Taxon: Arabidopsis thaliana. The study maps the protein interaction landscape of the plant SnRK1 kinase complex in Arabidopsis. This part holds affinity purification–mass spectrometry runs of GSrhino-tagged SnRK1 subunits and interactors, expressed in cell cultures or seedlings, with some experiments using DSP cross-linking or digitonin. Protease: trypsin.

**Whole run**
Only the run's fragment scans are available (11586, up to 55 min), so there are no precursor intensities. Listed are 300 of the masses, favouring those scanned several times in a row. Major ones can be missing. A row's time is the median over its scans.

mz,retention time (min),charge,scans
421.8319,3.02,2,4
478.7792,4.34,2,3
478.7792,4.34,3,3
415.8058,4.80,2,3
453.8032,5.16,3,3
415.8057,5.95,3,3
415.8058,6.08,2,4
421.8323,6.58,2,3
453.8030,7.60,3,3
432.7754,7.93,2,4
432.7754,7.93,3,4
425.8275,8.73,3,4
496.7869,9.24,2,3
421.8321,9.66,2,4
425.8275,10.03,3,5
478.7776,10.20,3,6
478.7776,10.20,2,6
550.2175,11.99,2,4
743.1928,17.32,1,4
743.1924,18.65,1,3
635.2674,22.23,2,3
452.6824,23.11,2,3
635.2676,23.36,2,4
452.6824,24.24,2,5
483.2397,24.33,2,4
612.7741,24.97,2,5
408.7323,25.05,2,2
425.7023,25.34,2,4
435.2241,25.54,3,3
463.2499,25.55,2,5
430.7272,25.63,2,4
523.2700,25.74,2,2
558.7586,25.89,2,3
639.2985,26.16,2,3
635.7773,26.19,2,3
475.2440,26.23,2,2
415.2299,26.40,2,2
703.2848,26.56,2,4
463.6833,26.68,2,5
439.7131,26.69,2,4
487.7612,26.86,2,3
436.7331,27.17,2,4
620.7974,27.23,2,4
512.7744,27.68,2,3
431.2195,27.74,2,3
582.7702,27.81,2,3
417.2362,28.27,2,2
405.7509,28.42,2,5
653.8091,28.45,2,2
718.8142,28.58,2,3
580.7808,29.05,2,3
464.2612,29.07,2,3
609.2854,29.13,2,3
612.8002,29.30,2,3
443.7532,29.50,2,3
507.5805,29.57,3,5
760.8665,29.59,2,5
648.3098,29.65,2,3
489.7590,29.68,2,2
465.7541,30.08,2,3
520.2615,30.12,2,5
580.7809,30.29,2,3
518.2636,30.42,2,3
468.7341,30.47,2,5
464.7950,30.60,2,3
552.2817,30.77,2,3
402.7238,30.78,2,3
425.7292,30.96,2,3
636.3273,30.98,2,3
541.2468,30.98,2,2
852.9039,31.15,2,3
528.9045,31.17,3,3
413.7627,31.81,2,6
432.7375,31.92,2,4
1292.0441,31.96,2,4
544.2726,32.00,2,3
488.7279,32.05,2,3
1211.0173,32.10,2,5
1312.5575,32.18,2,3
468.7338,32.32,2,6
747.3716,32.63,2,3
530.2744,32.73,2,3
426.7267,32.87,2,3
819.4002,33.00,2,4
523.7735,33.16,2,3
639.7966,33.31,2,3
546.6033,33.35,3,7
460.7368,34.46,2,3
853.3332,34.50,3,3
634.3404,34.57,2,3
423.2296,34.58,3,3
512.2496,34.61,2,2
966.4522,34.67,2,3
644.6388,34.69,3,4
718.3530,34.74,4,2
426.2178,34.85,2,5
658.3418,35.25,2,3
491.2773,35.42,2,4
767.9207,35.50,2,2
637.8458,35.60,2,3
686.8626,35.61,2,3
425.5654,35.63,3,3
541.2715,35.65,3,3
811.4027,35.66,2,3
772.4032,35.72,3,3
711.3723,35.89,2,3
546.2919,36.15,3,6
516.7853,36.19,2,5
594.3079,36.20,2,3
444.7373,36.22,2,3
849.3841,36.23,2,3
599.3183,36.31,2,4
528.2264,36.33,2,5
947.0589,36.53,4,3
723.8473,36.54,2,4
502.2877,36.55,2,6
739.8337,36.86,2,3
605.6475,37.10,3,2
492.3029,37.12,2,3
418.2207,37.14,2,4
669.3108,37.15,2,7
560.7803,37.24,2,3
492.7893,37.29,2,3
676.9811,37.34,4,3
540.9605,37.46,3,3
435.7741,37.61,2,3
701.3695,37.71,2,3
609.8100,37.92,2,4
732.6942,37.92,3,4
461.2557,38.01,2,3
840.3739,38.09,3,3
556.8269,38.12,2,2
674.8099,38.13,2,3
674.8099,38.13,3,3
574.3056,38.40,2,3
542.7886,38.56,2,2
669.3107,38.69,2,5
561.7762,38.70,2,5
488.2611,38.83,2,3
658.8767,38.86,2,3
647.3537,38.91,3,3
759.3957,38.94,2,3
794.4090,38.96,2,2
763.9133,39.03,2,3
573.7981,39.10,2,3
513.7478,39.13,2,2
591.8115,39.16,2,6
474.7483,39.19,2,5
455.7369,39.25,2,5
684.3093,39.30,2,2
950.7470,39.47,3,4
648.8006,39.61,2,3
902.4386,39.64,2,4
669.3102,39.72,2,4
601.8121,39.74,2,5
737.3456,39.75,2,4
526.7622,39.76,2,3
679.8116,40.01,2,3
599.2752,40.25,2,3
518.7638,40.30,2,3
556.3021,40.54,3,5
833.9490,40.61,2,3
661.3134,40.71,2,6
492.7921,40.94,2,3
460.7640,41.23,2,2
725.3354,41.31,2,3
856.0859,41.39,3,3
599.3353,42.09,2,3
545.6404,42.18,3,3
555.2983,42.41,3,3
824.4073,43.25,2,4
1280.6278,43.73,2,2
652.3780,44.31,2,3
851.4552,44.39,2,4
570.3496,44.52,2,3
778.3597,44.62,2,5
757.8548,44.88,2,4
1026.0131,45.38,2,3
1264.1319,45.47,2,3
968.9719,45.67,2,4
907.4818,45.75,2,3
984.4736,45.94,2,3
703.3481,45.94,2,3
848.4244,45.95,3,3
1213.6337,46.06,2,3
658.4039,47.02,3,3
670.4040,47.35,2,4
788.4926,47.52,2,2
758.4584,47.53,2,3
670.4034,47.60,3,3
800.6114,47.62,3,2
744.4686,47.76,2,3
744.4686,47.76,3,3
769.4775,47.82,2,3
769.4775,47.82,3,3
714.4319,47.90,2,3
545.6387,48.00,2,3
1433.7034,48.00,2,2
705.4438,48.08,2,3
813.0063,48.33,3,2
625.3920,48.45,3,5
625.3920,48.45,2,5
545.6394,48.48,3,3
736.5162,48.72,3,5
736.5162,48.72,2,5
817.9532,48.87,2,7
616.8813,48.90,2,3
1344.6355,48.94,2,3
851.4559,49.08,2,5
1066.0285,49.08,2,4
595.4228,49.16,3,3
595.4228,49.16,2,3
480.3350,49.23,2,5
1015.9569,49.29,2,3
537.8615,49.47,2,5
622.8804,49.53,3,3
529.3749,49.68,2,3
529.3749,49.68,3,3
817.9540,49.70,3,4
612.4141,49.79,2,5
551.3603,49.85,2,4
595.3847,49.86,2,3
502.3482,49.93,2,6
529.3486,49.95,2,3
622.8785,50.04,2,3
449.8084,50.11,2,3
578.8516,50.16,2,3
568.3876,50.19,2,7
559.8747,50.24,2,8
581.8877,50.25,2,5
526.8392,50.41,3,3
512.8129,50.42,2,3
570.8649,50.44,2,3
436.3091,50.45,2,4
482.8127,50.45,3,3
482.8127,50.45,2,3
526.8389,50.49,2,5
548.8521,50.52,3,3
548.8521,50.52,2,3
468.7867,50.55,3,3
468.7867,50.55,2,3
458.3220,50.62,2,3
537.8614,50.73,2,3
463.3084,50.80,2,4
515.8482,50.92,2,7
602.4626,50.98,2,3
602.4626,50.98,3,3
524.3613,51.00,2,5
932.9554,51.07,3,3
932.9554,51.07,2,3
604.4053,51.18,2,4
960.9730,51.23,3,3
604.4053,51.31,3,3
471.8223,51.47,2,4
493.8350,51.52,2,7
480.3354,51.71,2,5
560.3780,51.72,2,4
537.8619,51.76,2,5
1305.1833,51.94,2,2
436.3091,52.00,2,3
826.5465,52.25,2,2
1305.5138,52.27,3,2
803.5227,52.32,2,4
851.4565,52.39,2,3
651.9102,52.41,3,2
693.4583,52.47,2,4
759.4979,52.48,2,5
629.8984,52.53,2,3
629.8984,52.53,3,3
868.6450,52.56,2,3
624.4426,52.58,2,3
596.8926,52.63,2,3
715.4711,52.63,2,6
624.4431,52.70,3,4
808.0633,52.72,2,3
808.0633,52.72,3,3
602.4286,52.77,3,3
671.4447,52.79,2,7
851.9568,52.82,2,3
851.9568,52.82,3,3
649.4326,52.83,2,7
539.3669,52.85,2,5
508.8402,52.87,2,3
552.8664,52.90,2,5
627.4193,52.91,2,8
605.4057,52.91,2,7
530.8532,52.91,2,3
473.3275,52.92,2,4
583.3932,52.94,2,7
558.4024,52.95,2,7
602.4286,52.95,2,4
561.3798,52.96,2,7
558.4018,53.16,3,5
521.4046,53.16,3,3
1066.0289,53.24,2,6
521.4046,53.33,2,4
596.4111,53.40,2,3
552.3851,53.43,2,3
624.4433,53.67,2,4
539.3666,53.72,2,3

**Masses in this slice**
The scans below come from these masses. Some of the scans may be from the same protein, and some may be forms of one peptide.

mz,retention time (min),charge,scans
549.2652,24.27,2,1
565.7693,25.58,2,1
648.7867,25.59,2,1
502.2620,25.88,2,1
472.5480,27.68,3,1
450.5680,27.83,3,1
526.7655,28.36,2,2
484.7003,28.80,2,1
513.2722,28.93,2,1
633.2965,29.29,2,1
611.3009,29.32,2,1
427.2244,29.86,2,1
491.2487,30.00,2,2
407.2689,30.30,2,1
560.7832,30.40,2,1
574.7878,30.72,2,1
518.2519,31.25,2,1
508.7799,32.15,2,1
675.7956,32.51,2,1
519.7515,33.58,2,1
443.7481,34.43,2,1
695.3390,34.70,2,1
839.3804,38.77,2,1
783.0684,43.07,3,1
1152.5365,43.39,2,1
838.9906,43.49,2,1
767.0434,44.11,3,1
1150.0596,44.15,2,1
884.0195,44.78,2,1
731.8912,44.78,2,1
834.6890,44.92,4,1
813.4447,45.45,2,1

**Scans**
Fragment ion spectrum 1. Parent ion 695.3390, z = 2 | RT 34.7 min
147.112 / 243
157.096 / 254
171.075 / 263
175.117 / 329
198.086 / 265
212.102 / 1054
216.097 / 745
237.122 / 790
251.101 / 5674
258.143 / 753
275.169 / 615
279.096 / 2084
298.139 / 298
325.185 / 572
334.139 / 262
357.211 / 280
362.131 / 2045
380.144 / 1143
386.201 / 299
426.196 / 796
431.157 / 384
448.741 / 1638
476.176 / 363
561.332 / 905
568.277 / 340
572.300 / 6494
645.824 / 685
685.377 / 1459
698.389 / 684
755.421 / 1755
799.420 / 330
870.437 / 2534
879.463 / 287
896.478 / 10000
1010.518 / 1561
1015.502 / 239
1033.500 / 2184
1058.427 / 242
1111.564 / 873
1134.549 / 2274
Annotated peaks: 147.112 (y1+); 198.086 (int(TN-H2O)); 212.102 (int(NP)); 216.097 (int(TN)); 251.101 (a2+); 258.143 (y2-NH3+); 275.169 (y2+); 279.096 (b2+); 298.139 (int(PAE)); 325.185 (int(PNL)); 362.131 (b3-H2O+); 380.144 (b3+); 386.201 (y3-H2O+); 426.196 (int(PAEQ)); 448.741 (y8++); 476.176 (b4-H2O+); 572.300 (y5+); 685.377 (y6+); 799.420 (y7+); 896.478 (y8+); 1010.518 (y9+); 1111.564 (y10+)
Leading candidate: DYTNPNLPAEQK
Certainty: near certain
Competing matches: none
From: Polypyrimidine tract-binding protein homolog 3 (At1g43190, Q6ICX4)

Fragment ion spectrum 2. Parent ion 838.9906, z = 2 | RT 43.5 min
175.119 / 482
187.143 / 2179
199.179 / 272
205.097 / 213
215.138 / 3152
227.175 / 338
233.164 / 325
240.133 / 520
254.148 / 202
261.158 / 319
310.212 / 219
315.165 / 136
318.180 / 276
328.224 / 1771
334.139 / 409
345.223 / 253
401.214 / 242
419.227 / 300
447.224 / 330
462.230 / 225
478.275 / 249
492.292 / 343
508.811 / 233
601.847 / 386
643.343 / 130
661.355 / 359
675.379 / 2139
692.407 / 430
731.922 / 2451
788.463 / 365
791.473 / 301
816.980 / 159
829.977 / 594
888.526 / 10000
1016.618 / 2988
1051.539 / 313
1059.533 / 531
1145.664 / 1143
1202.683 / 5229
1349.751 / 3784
Annotated peaks: 175.119 (y1+); 187.143 (a2+); 199.179 (int(LL-CO)); 205.097 (int(FG)); 215.138 (b2+); 227.175 (int(LL)); 233.164 (int(LF-CO)); 261.158 (int(LF)); 310.212 (b3-H2O+); 315.165 (int(GEK)); 318.180 (int(LFG)); 328.224 (b3+); 334.139 (int(FGE)); 345.223 (y3+); 447.224 (int(LFGE)); 462.230 (int(FGEK)); 492.292 (y4+); 508.811 (y9++); 601.847 (y11++); 643.343 (b6-H2O+); 661.355 (b6+); 675.379 (y12++); 692.407 (y6+); 731.922 (y13++); 788.463 (y14++); 791.473 (y7+); 829.977 (p-H2O++); 888.526 (y8+); 1016.618 (y9+); 1145.664 (y10+); 1202.683 (y11+); 1349.751 (y12+)
Leading candidate: TLLFGEKPVTVFGIR
Certainty: near certain
Competing matches: none
From: Glyceraldehyde-3-phosphate dehydrogenase GAPC2, cytosolic (GAPC2, Q9FX54) (or a close relative)

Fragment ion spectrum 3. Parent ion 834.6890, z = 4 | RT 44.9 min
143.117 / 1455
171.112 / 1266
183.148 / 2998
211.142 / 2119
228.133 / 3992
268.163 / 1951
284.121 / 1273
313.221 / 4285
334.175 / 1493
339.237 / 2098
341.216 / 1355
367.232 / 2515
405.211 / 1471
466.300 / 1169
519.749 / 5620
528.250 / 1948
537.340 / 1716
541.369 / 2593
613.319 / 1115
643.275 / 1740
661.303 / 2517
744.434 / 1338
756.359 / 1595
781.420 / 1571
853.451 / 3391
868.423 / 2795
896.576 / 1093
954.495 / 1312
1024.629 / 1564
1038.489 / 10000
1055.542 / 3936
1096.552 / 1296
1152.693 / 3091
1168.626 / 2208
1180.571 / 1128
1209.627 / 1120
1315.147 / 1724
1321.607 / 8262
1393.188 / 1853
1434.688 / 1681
Annotated peaks: 143.117 (a2+); 171.112 (b2+); 183.148 (int(IP-CO)); 211.142 (int(IP)); 228.133 (b3+); 268.163 (int(GIP)); 284.121 (int(PAD)); 313.221 (a4+); 341.216 (b4+); 367.232 (int(PIGV)); 466.300 (int(PIGVV)); 519.749 (y9++); 528.250 (y4+); 537.340 (int(PIGVVA)); 643.275 (y5+); 661.303 (y12++); 756.359 (y6+); 1038.489 (y9+); 1180.571 (y21++); 1315.147 (y24++); 1321.607 (y12+); 1393.188 (y26++); 1434.688 (y13+)
Leading candidate: LGGIPIGVVAVETQTVMHVIPADPGQLDSHER
Certainty: very likely
Competing matches: none
From: Acetyl-CoA carboxylase 2 (ACC2, F4I1L3)

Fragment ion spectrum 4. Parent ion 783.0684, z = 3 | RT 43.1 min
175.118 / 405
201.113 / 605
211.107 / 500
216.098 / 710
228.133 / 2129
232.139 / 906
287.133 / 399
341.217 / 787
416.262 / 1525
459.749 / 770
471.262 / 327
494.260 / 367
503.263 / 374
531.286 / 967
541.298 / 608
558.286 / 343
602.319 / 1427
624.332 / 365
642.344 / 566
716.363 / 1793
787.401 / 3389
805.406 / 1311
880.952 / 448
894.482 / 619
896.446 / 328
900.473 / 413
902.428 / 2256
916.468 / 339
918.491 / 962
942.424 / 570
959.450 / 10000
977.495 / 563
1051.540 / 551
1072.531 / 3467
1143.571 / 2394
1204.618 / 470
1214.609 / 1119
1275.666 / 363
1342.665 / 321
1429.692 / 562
Annotated peaks: 175.118 (y1+); 211.107 (b2-NH3+); 216.098 (int(SQ)); 228.133 (b2+); 232.139 (y2+); 287.133 (int(SQA)); 341.217 (b3+); 416.262 (y4+); 531.286 (y5+); 541.298 (b5+); 602.319 (y6+); 624.332 (b6-H2O+); 642.344 (b6+); 716.363 (y7+); 787.401 (y8+); 805.406 (b7+); 900.473 (b8-H2O+); 902.428 (y9+); 918.491 (b8+); 942.424 (y10-NH3+); 959.450 (y10+); 1072.531 (y11+); 1143.571 (y12+); 1204.618 (b11+); 1214.609 (y13+); 1275.666 (b12+); 1342.665 (y14+); 1429.692 (y15+)
Leading candidate: VQLAETYLSQAALGDANADAIGR
Certainty: near certain
Competing matches: none
From: Ribulose bisphosphate carboxylase/oxygenase activase, chloroplastic (RCA, P10896)

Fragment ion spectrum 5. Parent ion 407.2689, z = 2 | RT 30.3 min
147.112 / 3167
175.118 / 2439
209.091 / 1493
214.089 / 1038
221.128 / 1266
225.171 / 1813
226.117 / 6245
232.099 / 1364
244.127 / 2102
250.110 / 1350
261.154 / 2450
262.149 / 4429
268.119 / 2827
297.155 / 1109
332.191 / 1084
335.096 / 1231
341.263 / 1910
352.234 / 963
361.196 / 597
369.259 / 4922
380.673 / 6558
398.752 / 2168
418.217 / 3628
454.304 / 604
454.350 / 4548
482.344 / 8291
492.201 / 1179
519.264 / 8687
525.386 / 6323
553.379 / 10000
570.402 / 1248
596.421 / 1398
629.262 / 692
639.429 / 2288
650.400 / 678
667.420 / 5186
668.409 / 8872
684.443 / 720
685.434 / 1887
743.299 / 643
Annotated peaks: 147.112 (y1+); 244.127 (y2-NH3+); 261.154 (y2+); 332.191 (y3+); 341.263 (a3+); 352.234 (b3-NH3+); 369.259 (b3+); 398.752 (p-NH3++); 454.350 (a4+); 482.344 (b4+); 525.386 (a5+); 553.379 (b5+); 639.429 (a6+); 650.400 (b6-NH3+); 667.420 (b6+)
Leading candidate: RLVIANK
Certainty: near certain
Competing matches: none
From: Protein OXIDATIVE STRESS 3 LIKE 6 (O3L6, Q945P6)

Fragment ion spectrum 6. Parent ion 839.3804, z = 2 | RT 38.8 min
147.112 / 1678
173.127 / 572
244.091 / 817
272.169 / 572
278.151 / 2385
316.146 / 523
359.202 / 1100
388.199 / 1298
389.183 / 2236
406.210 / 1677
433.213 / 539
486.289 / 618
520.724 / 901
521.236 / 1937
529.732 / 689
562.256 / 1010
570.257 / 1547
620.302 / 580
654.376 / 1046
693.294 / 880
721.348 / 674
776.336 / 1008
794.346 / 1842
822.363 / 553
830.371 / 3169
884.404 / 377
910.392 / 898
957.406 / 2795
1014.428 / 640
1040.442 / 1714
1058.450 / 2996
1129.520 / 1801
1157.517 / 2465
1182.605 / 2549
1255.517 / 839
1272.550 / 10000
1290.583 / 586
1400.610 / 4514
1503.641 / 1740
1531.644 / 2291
Annotated peaks: 147.112 (y1+); 244.091 (int(DQ)); 278.151 (y2+); 316.146 (int(TVD)); 388.199 (y3-H2O+); 389.183 (y3-NH3+); 406.210 (y3+); 433.213 (b3+); 520.724 (b8-H2O++); 521.236 (y4+); 529.732 (b8++); 562.256 (b4+); 570.257 (b9-H2O++); 620.302 (y5+); 693.294 (b5+); 721.348 (y6+); 776.336 (b6-H2O+); 794.346 (b6+); 830.371 (p-H2O++); 884.404 (y7+); 957.406 (b7+); 1040.442 (b8-H2O+); 1058.450 (b8+); 1129.520 (a9+); 1157.517 (b9+); 1255.517 (b10-NH3+); 1272.550 (b10+); 1400.610 (b11+); 1503.641 (y12-H2O+); 1531.644 (b12+)
Leading candidate: RFEEMTYTVDQMK
Certainty: near certain
Competing matches: none
From: Eukaryotic translation initiation factor 3 subunit C (TIF3C1, O49160)

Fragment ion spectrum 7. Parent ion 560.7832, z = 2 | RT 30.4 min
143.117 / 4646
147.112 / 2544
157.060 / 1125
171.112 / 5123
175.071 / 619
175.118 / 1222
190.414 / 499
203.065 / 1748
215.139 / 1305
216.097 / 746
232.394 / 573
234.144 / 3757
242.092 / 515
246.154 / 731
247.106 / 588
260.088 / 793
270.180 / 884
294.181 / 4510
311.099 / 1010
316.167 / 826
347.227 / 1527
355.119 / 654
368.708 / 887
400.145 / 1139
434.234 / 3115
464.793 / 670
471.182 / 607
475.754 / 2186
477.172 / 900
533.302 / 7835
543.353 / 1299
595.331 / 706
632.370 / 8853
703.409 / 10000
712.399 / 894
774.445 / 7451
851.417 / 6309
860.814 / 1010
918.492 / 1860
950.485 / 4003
Annotated peaks: 143.117 (int(AV-CO)); 171.112 (int(AV)); 175.071 (a2+); 175.118 (y1+); 203.065 (b2+); 216.097 (int(GSA)); 246.154 (y2+); 260.088 (b3+); 270.180 (int(AVV)); 400.145 (b5-H2O+); 434.234 (y4+); 471.182 (b6-H2O+); 533.302 (y5+); 632.370 (y6+); 703.409 (y7+); 774.445 (y8+); 918.492 (y10+)
Leading candidate: SDGSAAVVSTAR
Certainty: near certain
Competing matches: none
From: Uncharacterized protein (AN1_LOCUS10104, A0A654EZE2)

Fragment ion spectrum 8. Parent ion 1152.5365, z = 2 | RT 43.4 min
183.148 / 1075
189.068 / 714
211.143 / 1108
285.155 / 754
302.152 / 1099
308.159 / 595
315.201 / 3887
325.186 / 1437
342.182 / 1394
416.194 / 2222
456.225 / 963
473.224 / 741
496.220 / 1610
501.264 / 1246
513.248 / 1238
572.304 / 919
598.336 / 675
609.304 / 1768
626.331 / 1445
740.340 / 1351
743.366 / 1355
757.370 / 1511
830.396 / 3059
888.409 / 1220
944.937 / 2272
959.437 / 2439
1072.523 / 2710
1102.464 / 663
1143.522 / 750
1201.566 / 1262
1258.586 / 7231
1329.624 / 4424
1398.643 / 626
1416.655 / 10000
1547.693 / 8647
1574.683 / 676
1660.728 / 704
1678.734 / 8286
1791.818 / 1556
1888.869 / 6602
Annotated peaks: 183.148 (int(PI-CO)); 189.068 (b2+); 211.143 (int(PI)); 285.155 (int(GIN)); 302.152 (b3+); 315.201 (y3+); 325.186 (int(INP)); 342.182 (int(PIM)); 416.194 (b4+); 456.225 (int(NPIM)); 473.224 (int(PIMM)); 496.220 (b5-NH3+); 501.264 (y5+); 513.248 (b5+); 572.304 (y6+); 598.336 (a6+); 609.304 (b6-NH3+); 626.331 (b6+); 740.340 (b7-NH3+); 743.366 (y8+); 757.370 (b7+); 830.396 (y9+); 888.409 (b8+); 944.937 (y19++); 959.437 (y10+); 1072.523 (y11+); 1143.522 (p-H2O++); 1201.566 (y12+); 1258.586 (y13+); 1329.624 (y14+); 1398.643 (y15-H2O+); 1416.655 (y15+); 1547.693 (y16+); 1660.728 (y17-H2O+); 1678.734 (y17+); 1791.818 (y18+); 1888.869 (y19+)
Leading candidate: MGINPIMMSAGELESGNAGEPAK
Certainty: near certain
Competing matches: none
From: Ribulose bisphosphate carboxylase/oxygenase activase, chloroplastic (RCA, P10896)

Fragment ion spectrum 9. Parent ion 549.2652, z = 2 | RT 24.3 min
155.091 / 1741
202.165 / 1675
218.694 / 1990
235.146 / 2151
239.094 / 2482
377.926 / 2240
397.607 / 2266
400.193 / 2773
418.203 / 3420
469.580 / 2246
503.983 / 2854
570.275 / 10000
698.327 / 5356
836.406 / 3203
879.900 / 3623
Annotated peaks: 235.146 (a2+); 400.193 (b3+); 418.203 (y7++); 570.275 (y5+); 698.327 (y6+)
Leading candidate: VYHQGNSHR
Certainty: very likely
Competing matches: none
From: Uncharacterized zinc finger CCHC domain-containing protein At4g19190 (At4g19190, Q8VZ67)

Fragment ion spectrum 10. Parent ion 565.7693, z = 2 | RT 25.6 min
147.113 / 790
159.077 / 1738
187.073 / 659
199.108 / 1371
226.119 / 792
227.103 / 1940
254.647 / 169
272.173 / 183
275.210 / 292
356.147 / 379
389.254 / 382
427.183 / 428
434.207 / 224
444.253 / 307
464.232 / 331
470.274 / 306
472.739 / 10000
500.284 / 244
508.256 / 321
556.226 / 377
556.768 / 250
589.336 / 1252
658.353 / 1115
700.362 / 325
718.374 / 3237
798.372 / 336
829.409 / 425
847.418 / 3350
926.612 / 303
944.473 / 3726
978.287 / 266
Annotated peaks: 147.113 (y1+); 159.077 (a2+); 187.073 (b2+); 199.108 (int(PE-CO)); 227.103 (int(PE)); 275.210 (y2+); 356.147 (int(PEE)); 389.254 (y3+); 427.183 (int(APEE)); 464.232 (y8-NH3++); 472.739 (y8++); 500.284 (y4-H2O+); 508.256 (y9++); 556.226 (int(PEEAE)); 556.768 (p-H2O++); 589.336 (y5+); 700.362 (y6-H2O+); 718.374 (y6+); 829.409 (y7-H2O+); 847.418 (y7+); 944.473 (y8+)
Leading candidate: DAPEEAENKK
Certainty: near certain
Competing matches: none
From: SWI/SNF complex subunit SWI3D (SWI3D, Q8VY05)

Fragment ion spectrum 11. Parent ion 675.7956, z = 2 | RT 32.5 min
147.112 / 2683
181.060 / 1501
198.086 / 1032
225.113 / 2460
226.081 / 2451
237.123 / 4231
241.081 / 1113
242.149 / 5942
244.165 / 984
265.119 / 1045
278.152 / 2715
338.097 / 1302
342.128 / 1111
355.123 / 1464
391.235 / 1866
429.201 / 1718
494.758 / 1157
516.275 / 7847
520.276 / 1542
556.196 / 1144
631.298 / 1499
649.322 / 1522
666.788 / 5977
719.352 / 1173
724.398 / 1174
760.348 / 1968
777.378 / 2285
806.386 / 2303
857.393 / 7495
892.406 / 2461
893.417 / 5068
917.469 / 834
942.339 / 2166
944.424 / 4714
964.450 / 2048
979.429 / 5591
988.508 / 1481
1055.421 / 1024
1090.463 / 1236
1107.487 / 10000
Annotated peaks: 147.112 (y1+); 226.081 (b2-NH3+); 278.152 (y2+); 355.123 (b3-NH3+); 391.235 (y3+); 520.276 (y4+); 556.196 (b5-H2O+); 649.322 (y5+); 666.788 (p-H2O++); 760.348 (y6-NH3+); 777.378 (y6+); 892.406 (y7+); 942.339 (b8-H2O+); 979.429 (y8+); 1055.421 (b9-H2O+); 1090.463 (y9-H2O+)
Leading candidate: QNESDQEELMK
Certainty: near certain
Competing matches: none
From: DNA repair protein recA homolog 3, mitochondrial (At2g19490, Q9ZUP2)
Probable second peptide in the scan: IQYSPEDPNSAK, charge 2, m/z 674.82; its peaks: 242.149 (b2+); 516.275 (y5+); 631.298 (y6+); 857.393 (y8+); 944.424 (y9+); 1107.487 (y10+)

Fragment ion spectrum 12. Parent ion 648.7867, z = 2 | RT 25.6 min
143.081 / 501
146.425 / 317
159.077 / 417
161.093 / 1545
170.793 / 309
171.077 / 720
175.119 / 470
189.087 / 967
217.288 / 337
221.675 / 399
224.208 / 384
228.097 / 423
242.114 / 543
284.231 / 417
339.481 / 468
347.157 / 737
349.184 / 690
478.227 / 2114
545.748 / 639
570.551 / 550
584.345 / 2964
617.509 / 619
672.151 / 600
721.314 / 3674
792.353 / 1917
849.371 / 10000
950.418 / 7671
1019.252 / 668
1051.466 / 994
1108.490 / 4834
Annotated peaks: 159.077 (int(TG)); 161.093 (a2+); 171.077 (b2-H2O+); 175.119 (y1+); 189.087 (b2+); 228.097 (b3-H2O+); 347.157 (b4+); 349.184 (y3+); 478.227 (y4+); 545.748 (y11-H2O++); 721.314 (y6+); 792.353 (y7+); 849.371 (y8+); 950.418 (y9+); 1051.466 (y10+); 1108.490 (y11+)
Leading candidate: STGTTGANEESSR
Certainty: near certain
Competing matches: none
From: Kinesin-like protein KIN-13B (KIN13B, Q940Y8)

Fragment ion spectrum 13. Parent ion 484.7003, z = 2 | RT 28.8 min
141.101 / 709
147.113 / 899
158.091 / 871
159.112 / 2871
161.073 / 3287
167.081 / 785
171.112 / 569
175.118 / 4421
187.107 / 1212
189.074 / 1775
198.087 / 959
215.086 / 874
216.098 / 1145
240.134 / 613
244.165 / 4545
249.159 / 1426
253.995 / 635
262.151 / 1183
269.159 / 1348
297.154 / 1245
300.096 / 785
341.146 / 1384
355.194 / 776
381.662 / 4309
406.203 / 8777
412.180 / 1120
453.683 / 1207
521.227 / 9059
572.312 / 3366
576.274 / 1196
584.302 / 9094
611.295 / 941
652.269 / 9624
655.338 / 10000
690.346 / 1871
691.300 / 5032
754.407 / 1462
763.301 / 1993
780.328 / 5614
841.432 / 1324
Annotated peaks: 158.091 (y1-NH3+); 161.073 (a2+); 175.118 (y1+); 262.151 (y2+); 381.662 (y7-H2O++); 406.203 (y4+); 521.227 (y5+); 652.269 (y6+); 763.301 (y7-NH3+); 780.328 (y7+)
Leading candidate: GMQMDGSSR
Certainty: near certain
Competing matches: none
From: Eukaryotic translation initiation factor 3 subunit C (TIF3C1, O49160)
Probable second peptide in the scan: GASVAPNEPK, charge 2, m/z 485.25; its peaks: 147.113 (y1+); 216.098 (b3+); 244.165 (y2+); 584.302 (y5+); 655.338 (y6+); 754.407 (y7+)

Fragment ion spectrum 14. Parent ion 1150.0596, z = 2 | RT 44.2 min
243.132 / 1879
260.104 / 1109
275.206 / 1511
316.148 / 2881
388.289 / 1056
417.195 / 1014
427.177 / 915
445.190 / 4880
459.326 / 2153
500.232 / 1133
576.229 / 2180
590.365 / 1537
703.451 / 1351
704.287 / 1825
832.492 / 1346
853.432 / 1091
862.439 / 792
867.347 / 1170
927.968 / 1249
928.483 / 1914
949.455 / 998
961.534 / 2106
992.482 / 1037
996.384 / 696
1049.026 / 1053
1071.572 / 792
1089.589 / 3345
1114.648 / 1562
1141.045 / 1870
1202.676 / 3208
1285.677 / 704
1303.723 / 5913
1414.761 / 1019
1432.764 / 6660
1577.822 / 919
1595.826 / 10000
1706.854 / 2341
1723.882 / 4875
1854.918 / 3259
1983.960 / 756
Annotated peaks: 243.132 (int(LE)); 260.104 (int(MQ)); 275.206 (y2+); 316.148 (b3+); 388.289 (y3+); 417.195 (a4+); 427.177 (b4-H2O+); 445.190 (b4+); 459.326 (y4+); 500.232 (int(LQEE)); 576.229 (b5+); 590.365 (y5+); 703.451 (y6+); 704.287 (b6+); 832.492 (y7+); 853.432 (y14-H2O++); 862.439 (y14++); 867.347 (b7+); 927.968 (y15++); 961.534 (y8+); 992.482 (y16++); 996.384 (b8+); 1049.026 (y17++); 1071.572 (y9-H2O+); 1089.589 (y9+); 1141.045 (p-H2O++); 1202.676 (y10+); 1303.723 (y11+); 1414.761 (y12-H2O+); 1432.764 (y12+); 1577.822 (y13-H2O+); 1595.826 (y13+); 1706.854 (y14-NH3+); 1723.882 (y14+); 1854.918 (y15+); 1983.960 (y16+)
Leading candidate: SDLEMQYETLQEELMALKK
Certainty: near certain
Competing matches: none
From: Keratin, type I cytoskeletal 9 (KRT9, P35527, Homo sapiens) (or a close relative), a common contaminant

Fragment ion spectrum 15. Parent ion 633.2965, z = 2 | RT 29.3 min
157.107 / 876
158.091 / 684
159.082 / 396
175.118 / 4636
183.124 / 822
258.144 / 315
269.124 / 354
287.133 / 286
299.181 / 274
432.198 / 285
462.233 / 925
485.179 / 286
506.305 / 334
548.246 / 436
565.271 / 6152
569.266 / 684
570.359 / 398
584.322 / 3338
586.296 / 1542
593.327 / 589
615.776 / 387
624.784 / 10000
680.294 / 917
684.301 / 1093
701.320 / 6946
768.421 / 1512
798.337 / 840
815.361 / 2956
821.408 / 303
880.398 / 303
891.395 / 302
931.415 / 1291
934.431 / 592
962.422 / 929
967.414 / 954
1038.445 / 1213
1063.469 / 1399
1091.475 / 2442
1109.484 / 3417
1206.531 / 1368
Annotated peaks: 157.107 (y1-H2O+); 158.091 (y1-NH3+); 175.118 (y1+); 287.133 (y2-NH3+); 299.181 (b3+); 548.246 (y4-NH3+); 565.271 (y4+); 569.266 (b6-NH3+); 586.296 (b6+); 624.784 (p-NH3++); 680.294 (y5+); 684.301 (b7-NH3+); 701.320 (b7+); 798.337 (b8-NH3+); 815.361 (b8+); 934.431 (a9+); 962.422 (b9+); 967.414 (y8+); 1038.445 (y9+); 1091.475 (b10+); 1109.484 (y10+)
Leading candidate: RAASAEDNFER
Certainty: near certain
Competing matches: none
From: Coatomer subunit epsilon-1 (At1g30630, Q9SA78)

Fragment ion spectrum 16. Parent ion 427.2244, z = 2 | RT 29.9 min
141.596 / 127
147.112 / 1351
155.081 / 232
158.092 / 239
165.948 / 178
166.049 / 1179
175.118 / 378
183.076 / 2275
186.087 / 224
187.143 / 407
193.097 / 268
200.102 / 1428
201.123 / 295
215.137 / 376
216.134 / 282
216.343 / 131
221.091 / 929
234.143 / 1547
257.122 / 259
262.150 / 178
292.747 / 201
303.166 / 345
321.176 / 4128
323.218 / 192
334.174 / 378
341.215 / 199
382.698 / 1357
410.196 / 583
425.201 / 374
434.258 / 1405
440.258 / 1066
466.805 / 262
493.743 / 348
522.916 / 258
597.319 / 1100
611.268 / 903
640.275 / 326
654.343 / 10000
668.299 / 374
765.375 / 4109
Annotated peaks: 147.112 (y1+); 158.092 (int(QG-CO)); 183.076 (b2-NH3+); 186.087 (int(QG)); 193.097 (int(GY-CO)); 200.102 (b2+); 201.123 (int(LS)); 216.134 (y2-H2O+); 221.091 (int(GY)); 234.143 (y2+); 257.122 (b3+); 303.166 (y3-H2O+); 321.176 (y3+); 334.174 (int(GYL)); 382.698 (y7-H2O++); 434.258 (y4+); 597.319 (y5+); 654.343 (y6+); 765.375 (y7-NH3+)
Leading candidate: AQGYLSSK
Certainty: near certain
Competing matches: none
From: Mitochondrial pyruvate carrier 1 (MPC1, Q949R9)

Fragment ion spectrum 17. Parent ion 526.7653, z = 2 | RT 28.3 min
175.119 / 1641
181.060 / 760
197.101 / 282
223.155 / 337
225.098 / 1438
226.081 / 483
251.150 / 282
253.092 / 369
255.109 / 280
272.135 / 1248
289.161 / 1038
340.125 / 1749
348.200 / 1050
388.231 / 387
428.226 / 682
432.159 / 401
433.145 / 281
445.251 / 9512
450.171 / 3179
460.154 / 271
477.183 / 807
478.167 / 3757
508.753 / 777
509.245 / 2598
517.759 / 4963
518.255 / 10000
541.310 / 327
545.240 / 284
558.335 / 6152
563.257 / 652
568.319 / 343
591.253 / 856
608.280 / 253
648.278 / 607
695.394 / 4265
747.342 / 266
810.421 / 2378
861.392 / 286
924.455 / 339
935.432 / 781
Annotated peaks: 175.119 (y1+); 223.155 (int(HL-CO)); 225.098 (b2-H2O+); 226.081 (b2-NH3+); 251.150 (int(HL)); 253.092 (int(DH)); 272.135 (y2-NH3+); 289.161 (y2+); 340.125 (b3-H2O+); 348.200 (y6++); 388.231 (y3+); 428.226 (y4-NH3+); 445.251 (y4+); 477.183 (b4-H2O+); 478.167 (b4-NH3+); 517.759 (p-H2O++); 518.255 (p-NH3++); 541.310 (y5-NH3+); 558.335 (y5+); 591.253 (b5-NH3+); 608.280 (b5+); 648.278 (b6-NH3+); 695.394 (y6+); 747.342 (b7-NH3+); 810.421 (y7+); 861.392 (b8-NH3+); 924.455 (y8+)
Leading candidate: QNDHLGVNR
Certainty: near certain
Competing matches: none
From: Protein HAIKU1 (IKU1, O82170)

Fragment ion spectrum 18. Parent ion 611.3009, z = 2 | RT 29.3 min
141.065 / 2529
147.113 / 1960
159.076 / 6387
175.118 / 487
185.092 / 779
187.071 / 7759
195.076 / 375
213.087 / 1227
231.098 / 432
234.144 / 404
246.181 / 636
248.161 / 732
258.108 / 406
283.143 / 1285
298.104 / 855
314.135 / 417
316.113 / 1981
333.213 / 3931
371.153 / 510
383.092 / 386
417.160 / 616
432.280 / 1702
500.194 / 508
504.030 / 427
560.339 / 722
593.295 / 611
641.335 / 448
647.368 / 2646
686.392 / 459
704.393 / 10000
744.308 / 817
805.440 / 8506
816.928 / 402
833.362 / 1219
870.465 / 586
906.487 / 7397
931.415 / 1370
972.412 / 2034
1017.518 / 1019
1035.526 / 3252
Annotated peaks: 147.113 (y1+); 159.076 (a2+); 187.071 (b2+); 213.087 (int(ET-H2O)); 231.098 (int(ET)); 246.181 (y2+); 298.104 (b3-H2O+); 316.113 (b3+); 333.213 (y3+); 417.160 (b4+); 432.280 (y4+); 500.194 (b5-H2O+); 560.339 (y5+); 647.368 (y6+); 704.393 (y7+); 805.440 (y8+); 906.487 (y9+); 1017.518 (y10-H2O+); 1035.526 (y10+)
Leading candidate: GEETTGSQVSVK
Certainty: near certain
Competing matches: none
From: DNA repair protein recA homolog 3, mitochondrial (At2g19490, Q9ZUP2)

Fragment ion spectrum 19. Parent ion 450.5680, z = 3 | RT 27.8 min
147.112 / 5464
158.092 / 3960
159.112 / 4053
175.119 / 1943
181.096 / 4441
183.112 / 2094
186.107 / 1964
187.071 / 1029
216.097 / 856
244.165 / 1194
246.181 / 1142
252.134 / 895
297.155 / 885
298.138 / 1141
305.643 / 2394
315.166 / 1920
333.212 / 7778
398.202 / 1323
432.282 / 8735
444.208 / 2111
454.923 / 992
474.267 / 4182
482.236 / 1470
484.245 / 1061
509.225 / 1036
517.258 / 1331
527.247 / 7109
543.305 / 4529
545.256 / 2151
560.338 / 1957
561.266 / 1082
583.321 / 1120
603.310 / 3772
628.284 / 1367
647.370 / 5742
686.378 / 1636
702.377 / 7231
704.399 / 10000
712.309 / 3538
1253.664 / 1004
Relative to scan 18, the neutral mass is about 128.09 Da heavier. Recurring here: scan 18's y1+, y2+, y3+, y4+, y5+, y6+ and y7+. Moved by the same mass: scan 18's b2+ to 315.166 (b3+ here), b3+ to 444.208 (b4+ here), b4+ to 545.256 (b5+ here).
Annotated peaks: 147.112 (y1+); 187.071 (int(GE)); 216.097 (int(SQ)); 246.181 (y2+); 297.155 (b3-H2O+); 298.138 (b3-NH3+); 315.166 (b3+); 333.212 (y3+); 432.282 (y4+); 444.208 (b4+); 517.258 (a5+); 527.247 (b5-H2O+); 545.256 (b5+); 560.338 (y5+); 647.370 (y6+); 686.378 (y7-H2O+); 704.399 (y7+)
Leading candidate: KGEETTGSQVSVK
Certainty: near certain
Competing matches: none
From: DNA repair protein recA homolog 3, mitochondrial (At2g19490, Q9ZUP2)

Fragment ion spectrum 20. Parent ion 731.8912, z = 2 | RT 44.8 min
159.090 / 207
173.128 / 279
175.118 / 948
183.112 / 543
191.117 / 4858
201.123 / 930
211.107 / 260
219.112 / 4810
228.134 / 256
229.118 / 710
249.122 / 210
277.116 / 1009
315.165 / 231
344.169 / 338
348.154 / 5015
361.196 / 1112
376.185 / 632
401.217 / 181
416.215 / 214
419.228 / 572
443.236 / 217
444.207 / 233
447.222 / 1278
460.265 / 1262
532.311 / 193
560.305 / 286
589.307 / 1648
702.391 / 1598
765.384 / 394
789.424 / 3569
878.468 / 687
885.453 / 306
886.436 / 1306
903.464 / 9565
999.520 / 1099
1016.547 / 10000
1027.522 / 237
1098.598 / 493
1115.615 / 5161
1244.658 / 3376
Annotated peaks: 159.090 (imm(W)); 173.128 (int(SL-CO)); 175.118 (y1+); 183.112 (int(SL-H2O)); 191.117 (a2+); 201.123 (int(SL)); 211.107 (int(EV-H2O)); 219.112 (b2+); 228.134 (int(LN)); 229.118 (int(EV)); 249.122 (int(FE-CO)); 277.116 (int(FE)); 315.165 (int(LNS)); 344.169 (y2-NH3+); 348.154 (b3+); 361.196 (y2+); 376.185 (int(FEV)); 419.228 (a4+); 443.236 (y3-NH3+); 444.207 (int(NSLE)); 447.222 (b4+); 460.265 (y3+); 532.311 (a5+); 560.305 (b5+); 589.307 (y4+); 702.391 (y5+); 789.424 (y6+); 885.453 (y7-H2O+); 886.436 (y7-NH3+); 903.464 (y7+); 999.520 (y8-NH3+); 1016.547 (y8+); 1098.598 (y9-NH3+); 1115.615 (y9+); 1244.658 (y10+)
Leading candidate: AFEVLNSLEVWR
Certainty: near certain
Competing matches: none
From: Eukaryotic translation initiation factor 3 subunit C (TIF3C1, O49160)

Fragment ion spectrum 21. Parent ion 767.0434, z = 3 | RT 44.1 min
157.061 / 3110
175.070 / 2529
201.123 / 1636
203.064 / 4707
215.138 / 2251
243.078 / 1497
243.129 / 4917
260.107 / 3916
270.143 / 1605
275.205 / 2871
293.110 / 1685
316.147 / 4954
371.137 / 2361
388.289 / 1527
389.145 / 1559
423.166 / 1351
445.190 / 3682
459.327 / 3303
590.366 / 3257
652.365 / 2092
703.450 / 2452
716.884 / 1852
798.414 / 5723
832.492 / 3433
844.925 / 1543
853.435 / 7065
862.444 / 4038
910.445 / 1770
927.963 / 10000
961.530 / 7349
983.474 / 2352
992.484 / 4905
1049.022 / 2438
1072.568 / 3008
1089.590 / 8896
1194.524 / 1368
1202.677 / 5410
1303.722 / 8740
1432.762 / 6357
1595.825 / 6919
The same neutral mass as scan 14, in a different charge state and at about the same time. Shared peaks include that scan's y10+, y11+, y12+, y13+, y14++, y15++, y16++ and y17++.
Annotated peaks: 175.070 (a2+); 203.064 (b2+); 215.138 (int(TL)); 260.107 (int(MQ)); 275.205 (y2+); 293.110 (int(YE)); 316.147 (b3+); 371.137 (int(EMQ-H2O)); 388.289 (y3+); 389.145 (int(EMQ)); 423.166 (int(MQY)); 445.190 (b4+); 459.327 (y4+); 590.366 (y5+); 652.365 (y11++); 703.450 (y6+); 716.884 (y12++); 798.414 (y13++); 832.492 (y7+); 853.435 (y14-H2O++); 862.444 (y14++); 927.963 (y15++); 961.530 (y8+); 983.474 (y16-H2O++); 992.484 (y16++); 1049.022 (y17++); 1072.568 (y9-NH3+); 1089.590 (y9+); 1202.677 (y10+); 1303.722 (y11+); 1432.762 (y12+); 1595.825 (y13+)
Leading candidate: SDLEMQYETLQEELMALKK
Certainty: near certain
Competing matches: none
From: Keratin, type I cytoskeletal 9 (KRT9, P35527, Homo sapiens) (or a close relative), a common contaminant

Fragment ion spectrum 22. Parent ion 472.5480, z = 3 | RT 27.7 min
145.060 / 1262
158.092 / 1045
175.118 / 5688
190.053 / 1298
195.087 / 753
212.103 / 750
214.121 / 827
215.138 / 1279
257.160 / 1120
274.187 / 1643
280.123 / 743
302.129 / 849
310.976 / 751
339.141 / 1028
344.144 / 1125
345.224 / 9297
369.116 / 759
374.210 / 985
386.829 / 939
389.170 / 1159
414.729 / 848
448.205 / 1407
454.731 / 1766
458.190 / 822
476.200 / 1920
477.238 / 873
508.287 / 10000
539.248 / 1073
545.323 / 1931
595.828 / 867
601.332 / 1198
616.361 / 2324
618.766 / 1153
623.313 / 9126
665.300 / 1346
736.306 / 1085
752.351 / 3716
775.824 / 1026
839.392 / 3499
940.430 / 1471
Annotated peaks: 145.060 (b2+); 158.092 (y1-NH3+); 175.118 (y1+); 195.087 (int(GH)); 257.160 (y2-NH3+); 274.187 (y2+); 280.123 (b6-H2O++); 339.141 (b4+); 345.224 (y3+); 389.170 (int(GGHH)); 448.205 (a5+); 458.190 (b5-H2O+); 476.200 (b5+); 508.287 (y4+); 539.248 (y9++); 623.313 (y5+); 752.351 (y6+); 839.392 (y7+); 940.430 (y8+)
Leading candidate: SGGHHTSEDYAVR
Certainty: near certain
Competing matches: none
From: Histone deacetylase complex subunit SAP18 (At2g45640, O64644)

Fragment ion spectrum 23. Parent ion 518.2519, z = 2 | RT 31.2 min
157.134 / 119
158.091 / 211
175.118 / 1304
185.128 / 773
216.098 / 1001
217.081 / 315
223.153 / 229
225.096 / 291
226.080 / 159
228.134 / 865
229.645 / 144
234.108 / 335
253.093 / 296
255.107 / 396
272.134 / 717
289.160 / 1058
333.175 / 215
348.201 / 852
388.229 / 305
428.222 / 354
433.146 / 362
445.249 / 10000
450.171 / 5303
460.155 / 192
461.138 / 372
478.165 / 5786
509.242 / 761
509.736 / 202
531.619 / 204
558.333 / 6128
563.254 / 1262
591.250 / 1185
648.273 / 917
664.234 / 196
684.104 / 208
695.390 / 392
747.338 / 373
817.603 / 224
Compared with scan 17, this peptide measures about 17.03 Da lighter. Recurring here: scan 17's y1+, y2+, y3+, y4+, y5+, y6+ and y6++. Moved by the same mass: that scan's b5+ to 591.250.
Annotated peaks: 158.091 (y1-NH3+); 175.118 (y1+); 225.096 (int(DH-CO)); 226.080 (b2+); 253.093 (int(DH)); 272.134 (y2-NH3+); 289.160 (y2+); 348.201 (y6++); 388.229 (y3+); 428.222 (y4-NH3+); 445.249 (y4+); 450.171 (a4+); 460.155 (b4-H2O+); 461.138 (b4-NH3+); 478.165 (b4+); 509.242 (p-H2O++); 509.736 (p-NH3++); 558.333 (y5+); 563.254 (a5+); 591.250 (b5+); 648.273 (b6+); 695.390 (y6+); 747.338 (b7+)
Leading candidate: [Gln->pyro-Glu]-QNDHLGVNR
Certainty: near certain
Competing matches: none
From: Protein HAIKU1 (IKU1, O82170)

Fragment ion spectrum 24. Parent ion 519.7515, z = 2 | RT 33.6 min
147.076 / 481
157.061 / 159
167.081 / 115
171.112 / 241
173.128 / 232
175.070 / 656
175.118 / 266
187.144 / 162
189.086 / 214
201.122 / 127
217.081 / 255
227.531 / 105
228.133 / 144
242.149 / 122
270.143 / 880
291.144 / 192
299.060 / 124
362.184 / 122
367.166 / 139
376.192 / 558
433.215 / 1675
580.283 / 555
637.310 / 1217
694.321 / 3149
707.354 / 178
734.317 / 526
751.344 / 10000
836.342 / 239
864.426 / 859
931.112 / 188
Annotated peaks: 147.076 (a2+); 157.061 (b2-H2O+); 171.112 (int(LG)); 173.128 (int(SL-CO)); 175.070 (b2+); 175.118 (y1+); 201.122 (int(SL)); 228.133 (int(LGG)); 270.143 (b3-H2O+); 367.166 (y9-H2O++); 376.192 (y4+); 433.215 (y5+); 580.283 (y6+); 637.310 (y7+); 694.321 (y8+); 734.317 (y9-NH3+); 751.344 (y9+); 864.426 (y10+)
Leading candidate: SSLGGGFGGGSR
Certainty: near certain
Competing matches: none
From: Keratin, type I cytoskeletal 9 (KRT9, P35527, Homo sapiens) (or a close relative), a common contaminant

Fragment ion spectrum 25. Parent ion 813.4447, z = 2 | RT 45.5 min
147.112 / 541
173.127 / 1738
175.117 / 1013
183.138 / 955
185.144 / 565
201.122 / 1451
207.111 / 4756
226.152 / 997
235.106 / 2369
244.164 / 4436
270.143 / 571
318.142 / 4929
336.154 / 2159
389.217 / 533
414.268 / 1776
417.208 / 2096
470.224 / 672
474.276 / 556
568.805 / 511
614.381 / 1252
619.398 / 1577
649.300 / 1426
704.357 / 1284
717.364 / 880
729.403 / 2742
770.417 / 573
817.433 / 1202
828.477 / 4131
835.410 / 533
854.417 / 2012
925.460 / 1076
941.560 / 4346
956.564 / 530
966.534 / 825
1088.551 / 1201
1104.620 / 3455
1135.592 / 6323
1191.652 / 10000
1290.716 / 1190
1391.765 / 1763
Annotated peaks: 147.112 (y1+); 173.127 (int(TV-CO)); 201.122 (int(TV)); 207.111 (a2+); 226.152 (y2-H2O+); 235.106 (b2+); 244.164 (y2+); 318.142 (b3-H2O+); 336.154 (b3+); 414.268 (y4+); 417.208 (b4-H2O+); 614.381 (y6+); 729.403 (y7+); 828.477 (y8+); 941.560 (y9+); 1104.620 (y10+); 1191.652 (y11+); 1290.716 (y12+); 1391.765 (y13+)
Leading candidate: SFTVSYLVDSLGLPK
Certainty: near certain
Competing matches: none
From: Mitochondrial transcription termination factor family protein (AXX17_At1g55220, A0A178WFG8)

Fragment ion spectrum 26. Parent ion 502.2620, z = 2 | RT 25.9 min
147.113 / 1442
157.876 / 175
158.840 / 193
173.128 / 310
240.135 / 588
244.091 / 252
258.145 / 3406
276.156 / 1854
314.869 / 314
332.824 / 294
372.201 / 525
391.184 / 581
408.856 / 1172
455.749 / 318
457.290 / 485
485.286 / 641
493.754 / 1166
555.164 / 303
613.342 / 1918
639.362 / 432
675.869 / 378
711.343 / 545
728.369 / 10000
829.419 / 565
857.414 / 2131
Annotated peaks: 147.113 (y1+); 244.091 (int(QD)); 258.145 (y2-H2O+); 276.156 (y2+); 372.201 (b3+); 391.184 (y3+); 457.290 (a4+); 485.286 (b4+); 493.754 (p-NH3++); 613.342 (b5+); 711.343 (b6-NH3+); 728.369 (b6+); 829.419 (y7-H2O+); 857.414 (b7+)
Leading candidate: RNTIQDEK
Certainty: near certain
Competing matches: none
From: Heat shock 70 kDa protein 1 (HSP70-1, P22953)

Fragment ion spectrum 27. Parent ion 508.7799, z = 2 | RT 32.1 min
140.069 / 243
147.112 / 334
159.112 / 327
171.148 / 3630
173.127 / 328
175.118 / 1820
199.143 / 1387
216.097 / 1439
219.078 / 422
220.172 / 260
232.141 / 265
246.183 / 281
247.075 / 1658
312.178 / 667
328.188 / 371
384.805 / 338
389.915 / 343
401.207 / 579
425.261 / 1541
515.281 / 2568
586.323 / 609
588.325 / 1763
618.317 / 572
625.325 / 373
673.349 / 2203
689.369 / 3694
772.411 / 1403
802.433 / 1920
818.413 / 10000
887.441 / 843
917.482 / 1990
Annotated peaks: 171.148 (a2+); 175.118 (y1+); 199.143 (b2+); 312.178 (y2+); 328.188 (b3+); 425.261 (y3+); 588.325 (y4+); 689.369 (y5+); 818.413 (y6+); 917.482 (y7+)
Leading candidate: VVETYIHR
Certainty: near certain
Competing matches: none
From: Acetyl-CoA carboxylase 2 (ACC2, F4I1L3)

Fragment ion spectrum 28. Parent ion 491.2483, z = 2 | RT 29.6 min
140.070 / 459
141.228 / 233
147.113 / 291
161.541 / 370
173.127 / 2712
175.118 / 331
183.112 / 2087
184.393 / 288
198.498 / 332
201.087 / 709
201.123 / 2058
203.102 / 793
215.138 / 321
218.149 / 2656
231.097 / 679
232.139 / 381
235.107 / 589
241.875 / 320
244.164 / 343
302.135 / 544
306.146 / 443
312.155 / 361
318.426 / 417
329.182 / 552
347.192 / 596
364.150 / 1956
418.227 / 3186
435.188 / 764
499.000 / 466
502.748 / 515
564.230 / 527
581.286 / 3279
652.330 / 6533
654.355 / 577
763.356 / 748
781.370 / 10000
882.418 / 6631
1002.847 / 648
Annotated peaks: 147.113 (y1+); 173.127 (a2+); 183.112 (b2-H2O+); 201.087 (int(EA)); 201.123 (b2+); 203.102 (int(TE-CO)); 218.149 (y2+); 231.097 (int(TE)); 235.107 (int(AY)); 302.135 (int(TEA)); 306.146 (int(AYA)); 312.155 (b3-H2O+); 329.182 (y3-H2O+); 347.192 (y3+); 364.150 (int(EAY)); 418.227 (y4+); 435.188 (int(EAYA)); 581.286 (y5+); 652.330 (y6+); 763.356 (y7-H2O+); 781.370 (y7+); 882.418 (y8+)
Leading candidate: VTEAYAEAK
Certainty: near certain
Competing matches: none
From: hypothetical protein (At5g61220, A0A384KR66)

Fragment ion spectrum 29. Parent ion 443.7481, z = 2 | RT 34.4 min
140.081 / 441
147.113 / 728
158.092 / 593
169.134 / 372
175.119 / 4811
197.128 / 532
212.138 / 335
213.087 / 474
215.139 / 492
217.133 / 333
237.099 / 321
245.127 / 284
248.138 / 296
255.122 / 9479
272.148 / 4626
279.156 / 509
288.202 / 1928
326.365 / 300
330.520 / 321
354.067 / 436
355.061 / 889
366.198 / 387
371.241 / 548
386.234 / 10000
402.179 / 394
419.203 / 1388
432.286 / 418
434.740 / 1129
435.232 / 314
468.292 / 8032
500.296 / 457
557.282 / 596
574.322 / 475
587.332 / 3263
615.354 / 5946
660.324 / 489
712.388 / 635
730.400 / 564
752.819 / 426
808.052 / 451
Annotated peaks: 158.092 (y1-NH3+); 169.134 (int(PV-CO)); 175.119 (y1+); 197.128 (int(PV)); 217.133 (int(FP-CO)); 245.127 (int(FP)); 371.241 (y3+); 386.234 (y6++); 402.179 (b3-NH3+); 419.203 (b3+); 434.740 (p-H2O++); 435.232 (p-NH3++); 468.292 (y4+); 500.296 (int(RFPV)); 615.354 (y5+)
Leading candidate: DRFPVPR
Certainty: very likely
Competing matches: none
From: Protein transport protein SEC23 B (SEC23B, Q8H0S3)

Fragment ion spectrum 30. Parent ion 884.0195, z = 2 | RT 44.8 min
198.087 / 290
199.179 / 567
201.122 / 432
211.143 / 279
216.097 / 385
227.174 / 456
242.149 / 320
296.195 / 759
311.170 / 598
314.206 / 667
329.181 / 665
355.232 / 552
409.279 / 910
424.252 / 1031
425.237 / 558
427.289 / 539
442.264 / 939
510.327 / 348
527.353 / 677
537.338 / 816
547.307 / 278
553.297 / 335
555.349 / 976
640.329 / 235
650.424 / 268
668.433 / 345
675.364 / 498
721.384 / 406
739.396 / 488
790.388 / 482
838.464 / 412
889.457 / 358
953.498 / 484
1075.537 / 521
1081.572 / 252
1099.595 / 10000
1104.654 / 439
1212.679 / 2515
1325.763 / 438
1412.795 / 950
Annotated peaks: 198.087 (int(QS-H2O)); 199.179 (a2+); 201.122 (int(SL)); 211.143 (int(IP)); 216.097 (int(QS)); 227.174 (b2+); 242.149 (int(LQ)); 296.195 (int(SLI-H2O)); 311.170 (int(LQS-H2O)); 314.206 (int(SLI)); 329.181 (int(LQS)); 355.232 (b3+); 424.252 (b4-H2O+); 425.237 (b4-NH3+); 442.264 (b4+); 527.353 (a5+); 537.338 (b5-H2O+); 547.307 (y5+); 553.297 (int(PIVDQ)); 555.349 (b5+); 640.329 (int(PIVDQS)); 650.424 (b6-H2O+); 668.433 (b6+); 675.364 (y6+); 790.388 (y7+); 889.457 (y8+); 1099.595 (y10+); 1212.679 (y11+); 1325.763 (y12+); 1412.795 (y13+)
Leading candidate: LLQSLIPIVDQSVVDK
Certainty: near certain
Competing matches: none
From: Serine/threonine-protein phosphatase 2A 65 kDa regulatory subunit A alpha isoform (PP2AA1, Q38845)

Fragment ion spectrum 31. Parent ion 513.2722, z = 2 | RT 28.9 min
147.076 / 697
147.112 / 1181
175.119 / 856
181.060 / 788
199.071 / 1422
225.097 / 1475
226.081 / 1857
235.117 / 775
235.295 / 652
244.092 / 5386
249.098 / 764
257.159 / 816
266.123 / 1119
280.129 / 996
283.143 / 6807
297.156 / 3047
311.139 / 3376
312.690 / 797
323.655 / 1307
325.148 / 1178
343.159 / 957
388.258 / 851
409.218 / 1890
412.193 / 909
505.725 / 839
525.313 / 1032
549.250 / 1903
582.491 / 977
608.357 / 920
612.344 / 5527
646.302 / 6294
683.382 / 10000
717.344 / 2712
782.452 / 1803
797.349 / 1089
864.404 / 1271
Annotated peaks: 147.112 (y1+); 225.097 (int(SH)); 226.081 (b2-H2O+); 244.092 (b2+); 257.159 (y2-H2O+); 325.148 (b3-H2O+); 343.159 (b3+); 388.258 (y3+); 409.218 (int(ASHL)); 525.313 (y4+); 612.344 (y5+); 683.382 (y6+); 782.452 (y7+)
Leading candidate: ENVASHLQK
Certainty: near certain
Competing matches: none
From: Transcription factor LUX (LUX, Q9SNB4) (or a close relative)

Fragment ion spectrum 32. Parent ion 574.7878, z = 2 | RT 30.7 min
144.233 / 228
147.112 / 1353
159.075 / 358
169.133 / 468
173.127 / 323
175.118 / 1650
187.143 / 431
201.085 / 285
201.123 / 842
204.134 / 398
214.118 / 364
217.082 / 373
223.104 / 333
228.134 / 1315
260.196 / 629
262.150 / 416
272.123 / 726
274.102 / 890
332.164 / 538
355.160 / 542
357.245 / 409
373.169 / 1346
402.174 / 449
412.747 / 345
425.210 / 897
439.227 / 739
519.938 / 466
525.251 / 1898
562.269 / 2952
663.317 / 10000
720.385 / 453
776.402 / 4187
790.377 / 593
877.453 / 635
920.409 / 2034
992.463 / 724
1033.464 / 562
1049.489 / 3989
Annotated peaks: 175.118 (y1+); 217.082 (int(DT)); 262.150 (y2+); 272.123 (b3+); 274.102 (int(GDT)); 332.164 (y5++); 355.160 (b4-H2O+); 373.169 (b4+); 402.174 (int(THY)); 425.210 (y3+); 439.227 (y7++); 525.251 (y9++); 562.269 (y4+); 663.317 (y5+); 776.402 (y6+); 877.453 (y7+); 992.463 (y8+); 1049.489 (y9+)
Leading candidate: VGDTITHYSR
Certainty: near certain
Competing matches: none
From: Translation factor GUF1 homolog, chloroplastic (At5g08650, Q9FNM5)

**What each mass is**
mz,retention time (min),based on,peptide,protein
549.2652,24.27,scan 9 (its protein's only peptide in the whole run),VYHQGNSHR,At4g19190 (rests on one peptide)
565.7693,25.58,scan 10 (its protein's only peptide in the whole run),DAPEEAENKK,SWI3D (rests on one peptide)
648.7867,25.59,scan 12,STGTTGANEESSR,KIN13B
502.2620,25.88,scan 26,RNTIQDEK,HSP70-1
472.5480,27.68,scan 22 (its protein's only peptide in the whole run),SGGHHTSEDYAVR,At2g45640 (rests on one peptide)
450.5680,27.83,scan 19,KGEETTGSQVSVK,At2g19490
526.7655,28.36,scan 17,QNDHLGVNR,IKU1
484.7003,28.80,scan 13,GMQMDGSSR,TIF3C1
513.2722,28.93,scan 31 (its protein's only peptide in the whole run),ENVASHLQK,LUX (or a close relative) (rests on one peptide)
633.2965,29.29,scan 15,RAASAEDNFER,At1g30630
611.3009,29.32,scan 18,GEETTGSQVSVK,At2g19490
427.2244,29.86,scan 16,AQGYLSSK,MPC1
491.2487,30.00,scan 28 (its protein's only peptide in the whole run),VTEAYAEAK,hypothetical protein (A0A384KR66) (rests on one peptide)
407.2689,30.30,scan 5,RLVIANK,O3L6
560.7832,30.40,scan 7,SDGSAAVVSTAR,Uncharacterized protein (A0A654EZE2)
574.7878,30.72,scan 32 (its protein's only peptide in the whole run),VGDTITHYSR,At5g08650 (rests on one peptide)
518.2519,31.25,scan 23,[Gln->pyro-Glu]-QNDHLGVNR,IKU1
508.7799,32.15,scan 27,VVETYIHR,ACC2
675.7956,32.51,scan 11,QNESDQEELMK,At2g19490
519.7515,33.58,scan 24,SSLGGGFGGGSR,"KRT9 of Homo sapiens (or a close relative), a contaminant"
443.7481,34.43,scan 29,DRFPVPR,SEC23B
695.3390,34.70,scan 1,DYTNPNLPAEQK,At1g43190
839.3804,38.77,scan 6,RFEEMTYTVDQMK,TIF3C1
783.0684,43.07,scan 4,VQLAETYLSQAALGDANADAIGR,RCA
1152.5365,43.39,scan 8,MGINPIMMSAGELESGNAGEPAK,RCA
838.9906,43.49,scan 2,TLLFGEKPVTVFGIR,GAPC2 (or a close relative)
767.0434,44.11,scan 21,SDLEMQYETLQEELMALKK,"KRT9 of Homo sapiens (or a close relative), a contaminant"
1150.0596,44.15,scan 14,SDLEMQYETLQEELMALKK,"KRT9 of Homo sapiens (or a close relative), a contaminant"
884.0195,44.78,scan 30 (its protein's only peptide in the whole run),LLQSLIPIVDQSVVDK,PP2AA1 (rests on one peptide)
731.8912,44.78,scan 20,AFEVLNSLEVWR,TIF3C1
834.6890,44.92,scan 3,LGGIPIGVVAVETQTVMHVIPADPGQLDSHER,ACC2
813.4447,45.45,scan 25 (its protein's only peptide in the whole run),SFTVSYLVDSLGLPK,Mitochondrial transcription termination factor family protein (A0A178WFG8) (rests on one peptide)

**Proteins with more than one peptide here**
- Scans 3 and 27: 2 peptides of Acetyl-CoA carboxylase 2 (ACC2, F4I1L3). These scans cover residues 1173-1180 and 1993-2024 of its 2355 residues.
- Scans 4 and 8: 2 peptides of Ribulose bisphosphate carboxylase/oxygenase activase, chloroplastic (RCA, P10896). These scans cover residues 182-204 and 410-432 of its 474 residues.
- Scans 6, 13 and 20: 3 peptides of Eukaryotic translation initiation factor 3 subunit C (TIF3C1, O49160). These scans cover residues 59-71, 683-694 and 882-890 of its 900 residues.
- Scans 11, 18 and 19: 3 peptides of DNA repair protein recA homolog 3, mitochondrial (At2g19490, Q9ZUP2). These scans cover residues 289-301 and 366-376 of its 430 residues.
- Scans 14, 21 and 24: 2 peptides of Keratin, type I cytoskeletal 9 (KRT9, P35527, Homo sapiens), a common contaminant. These scans cover residues 84-95 and 272-290 of its 623 residues.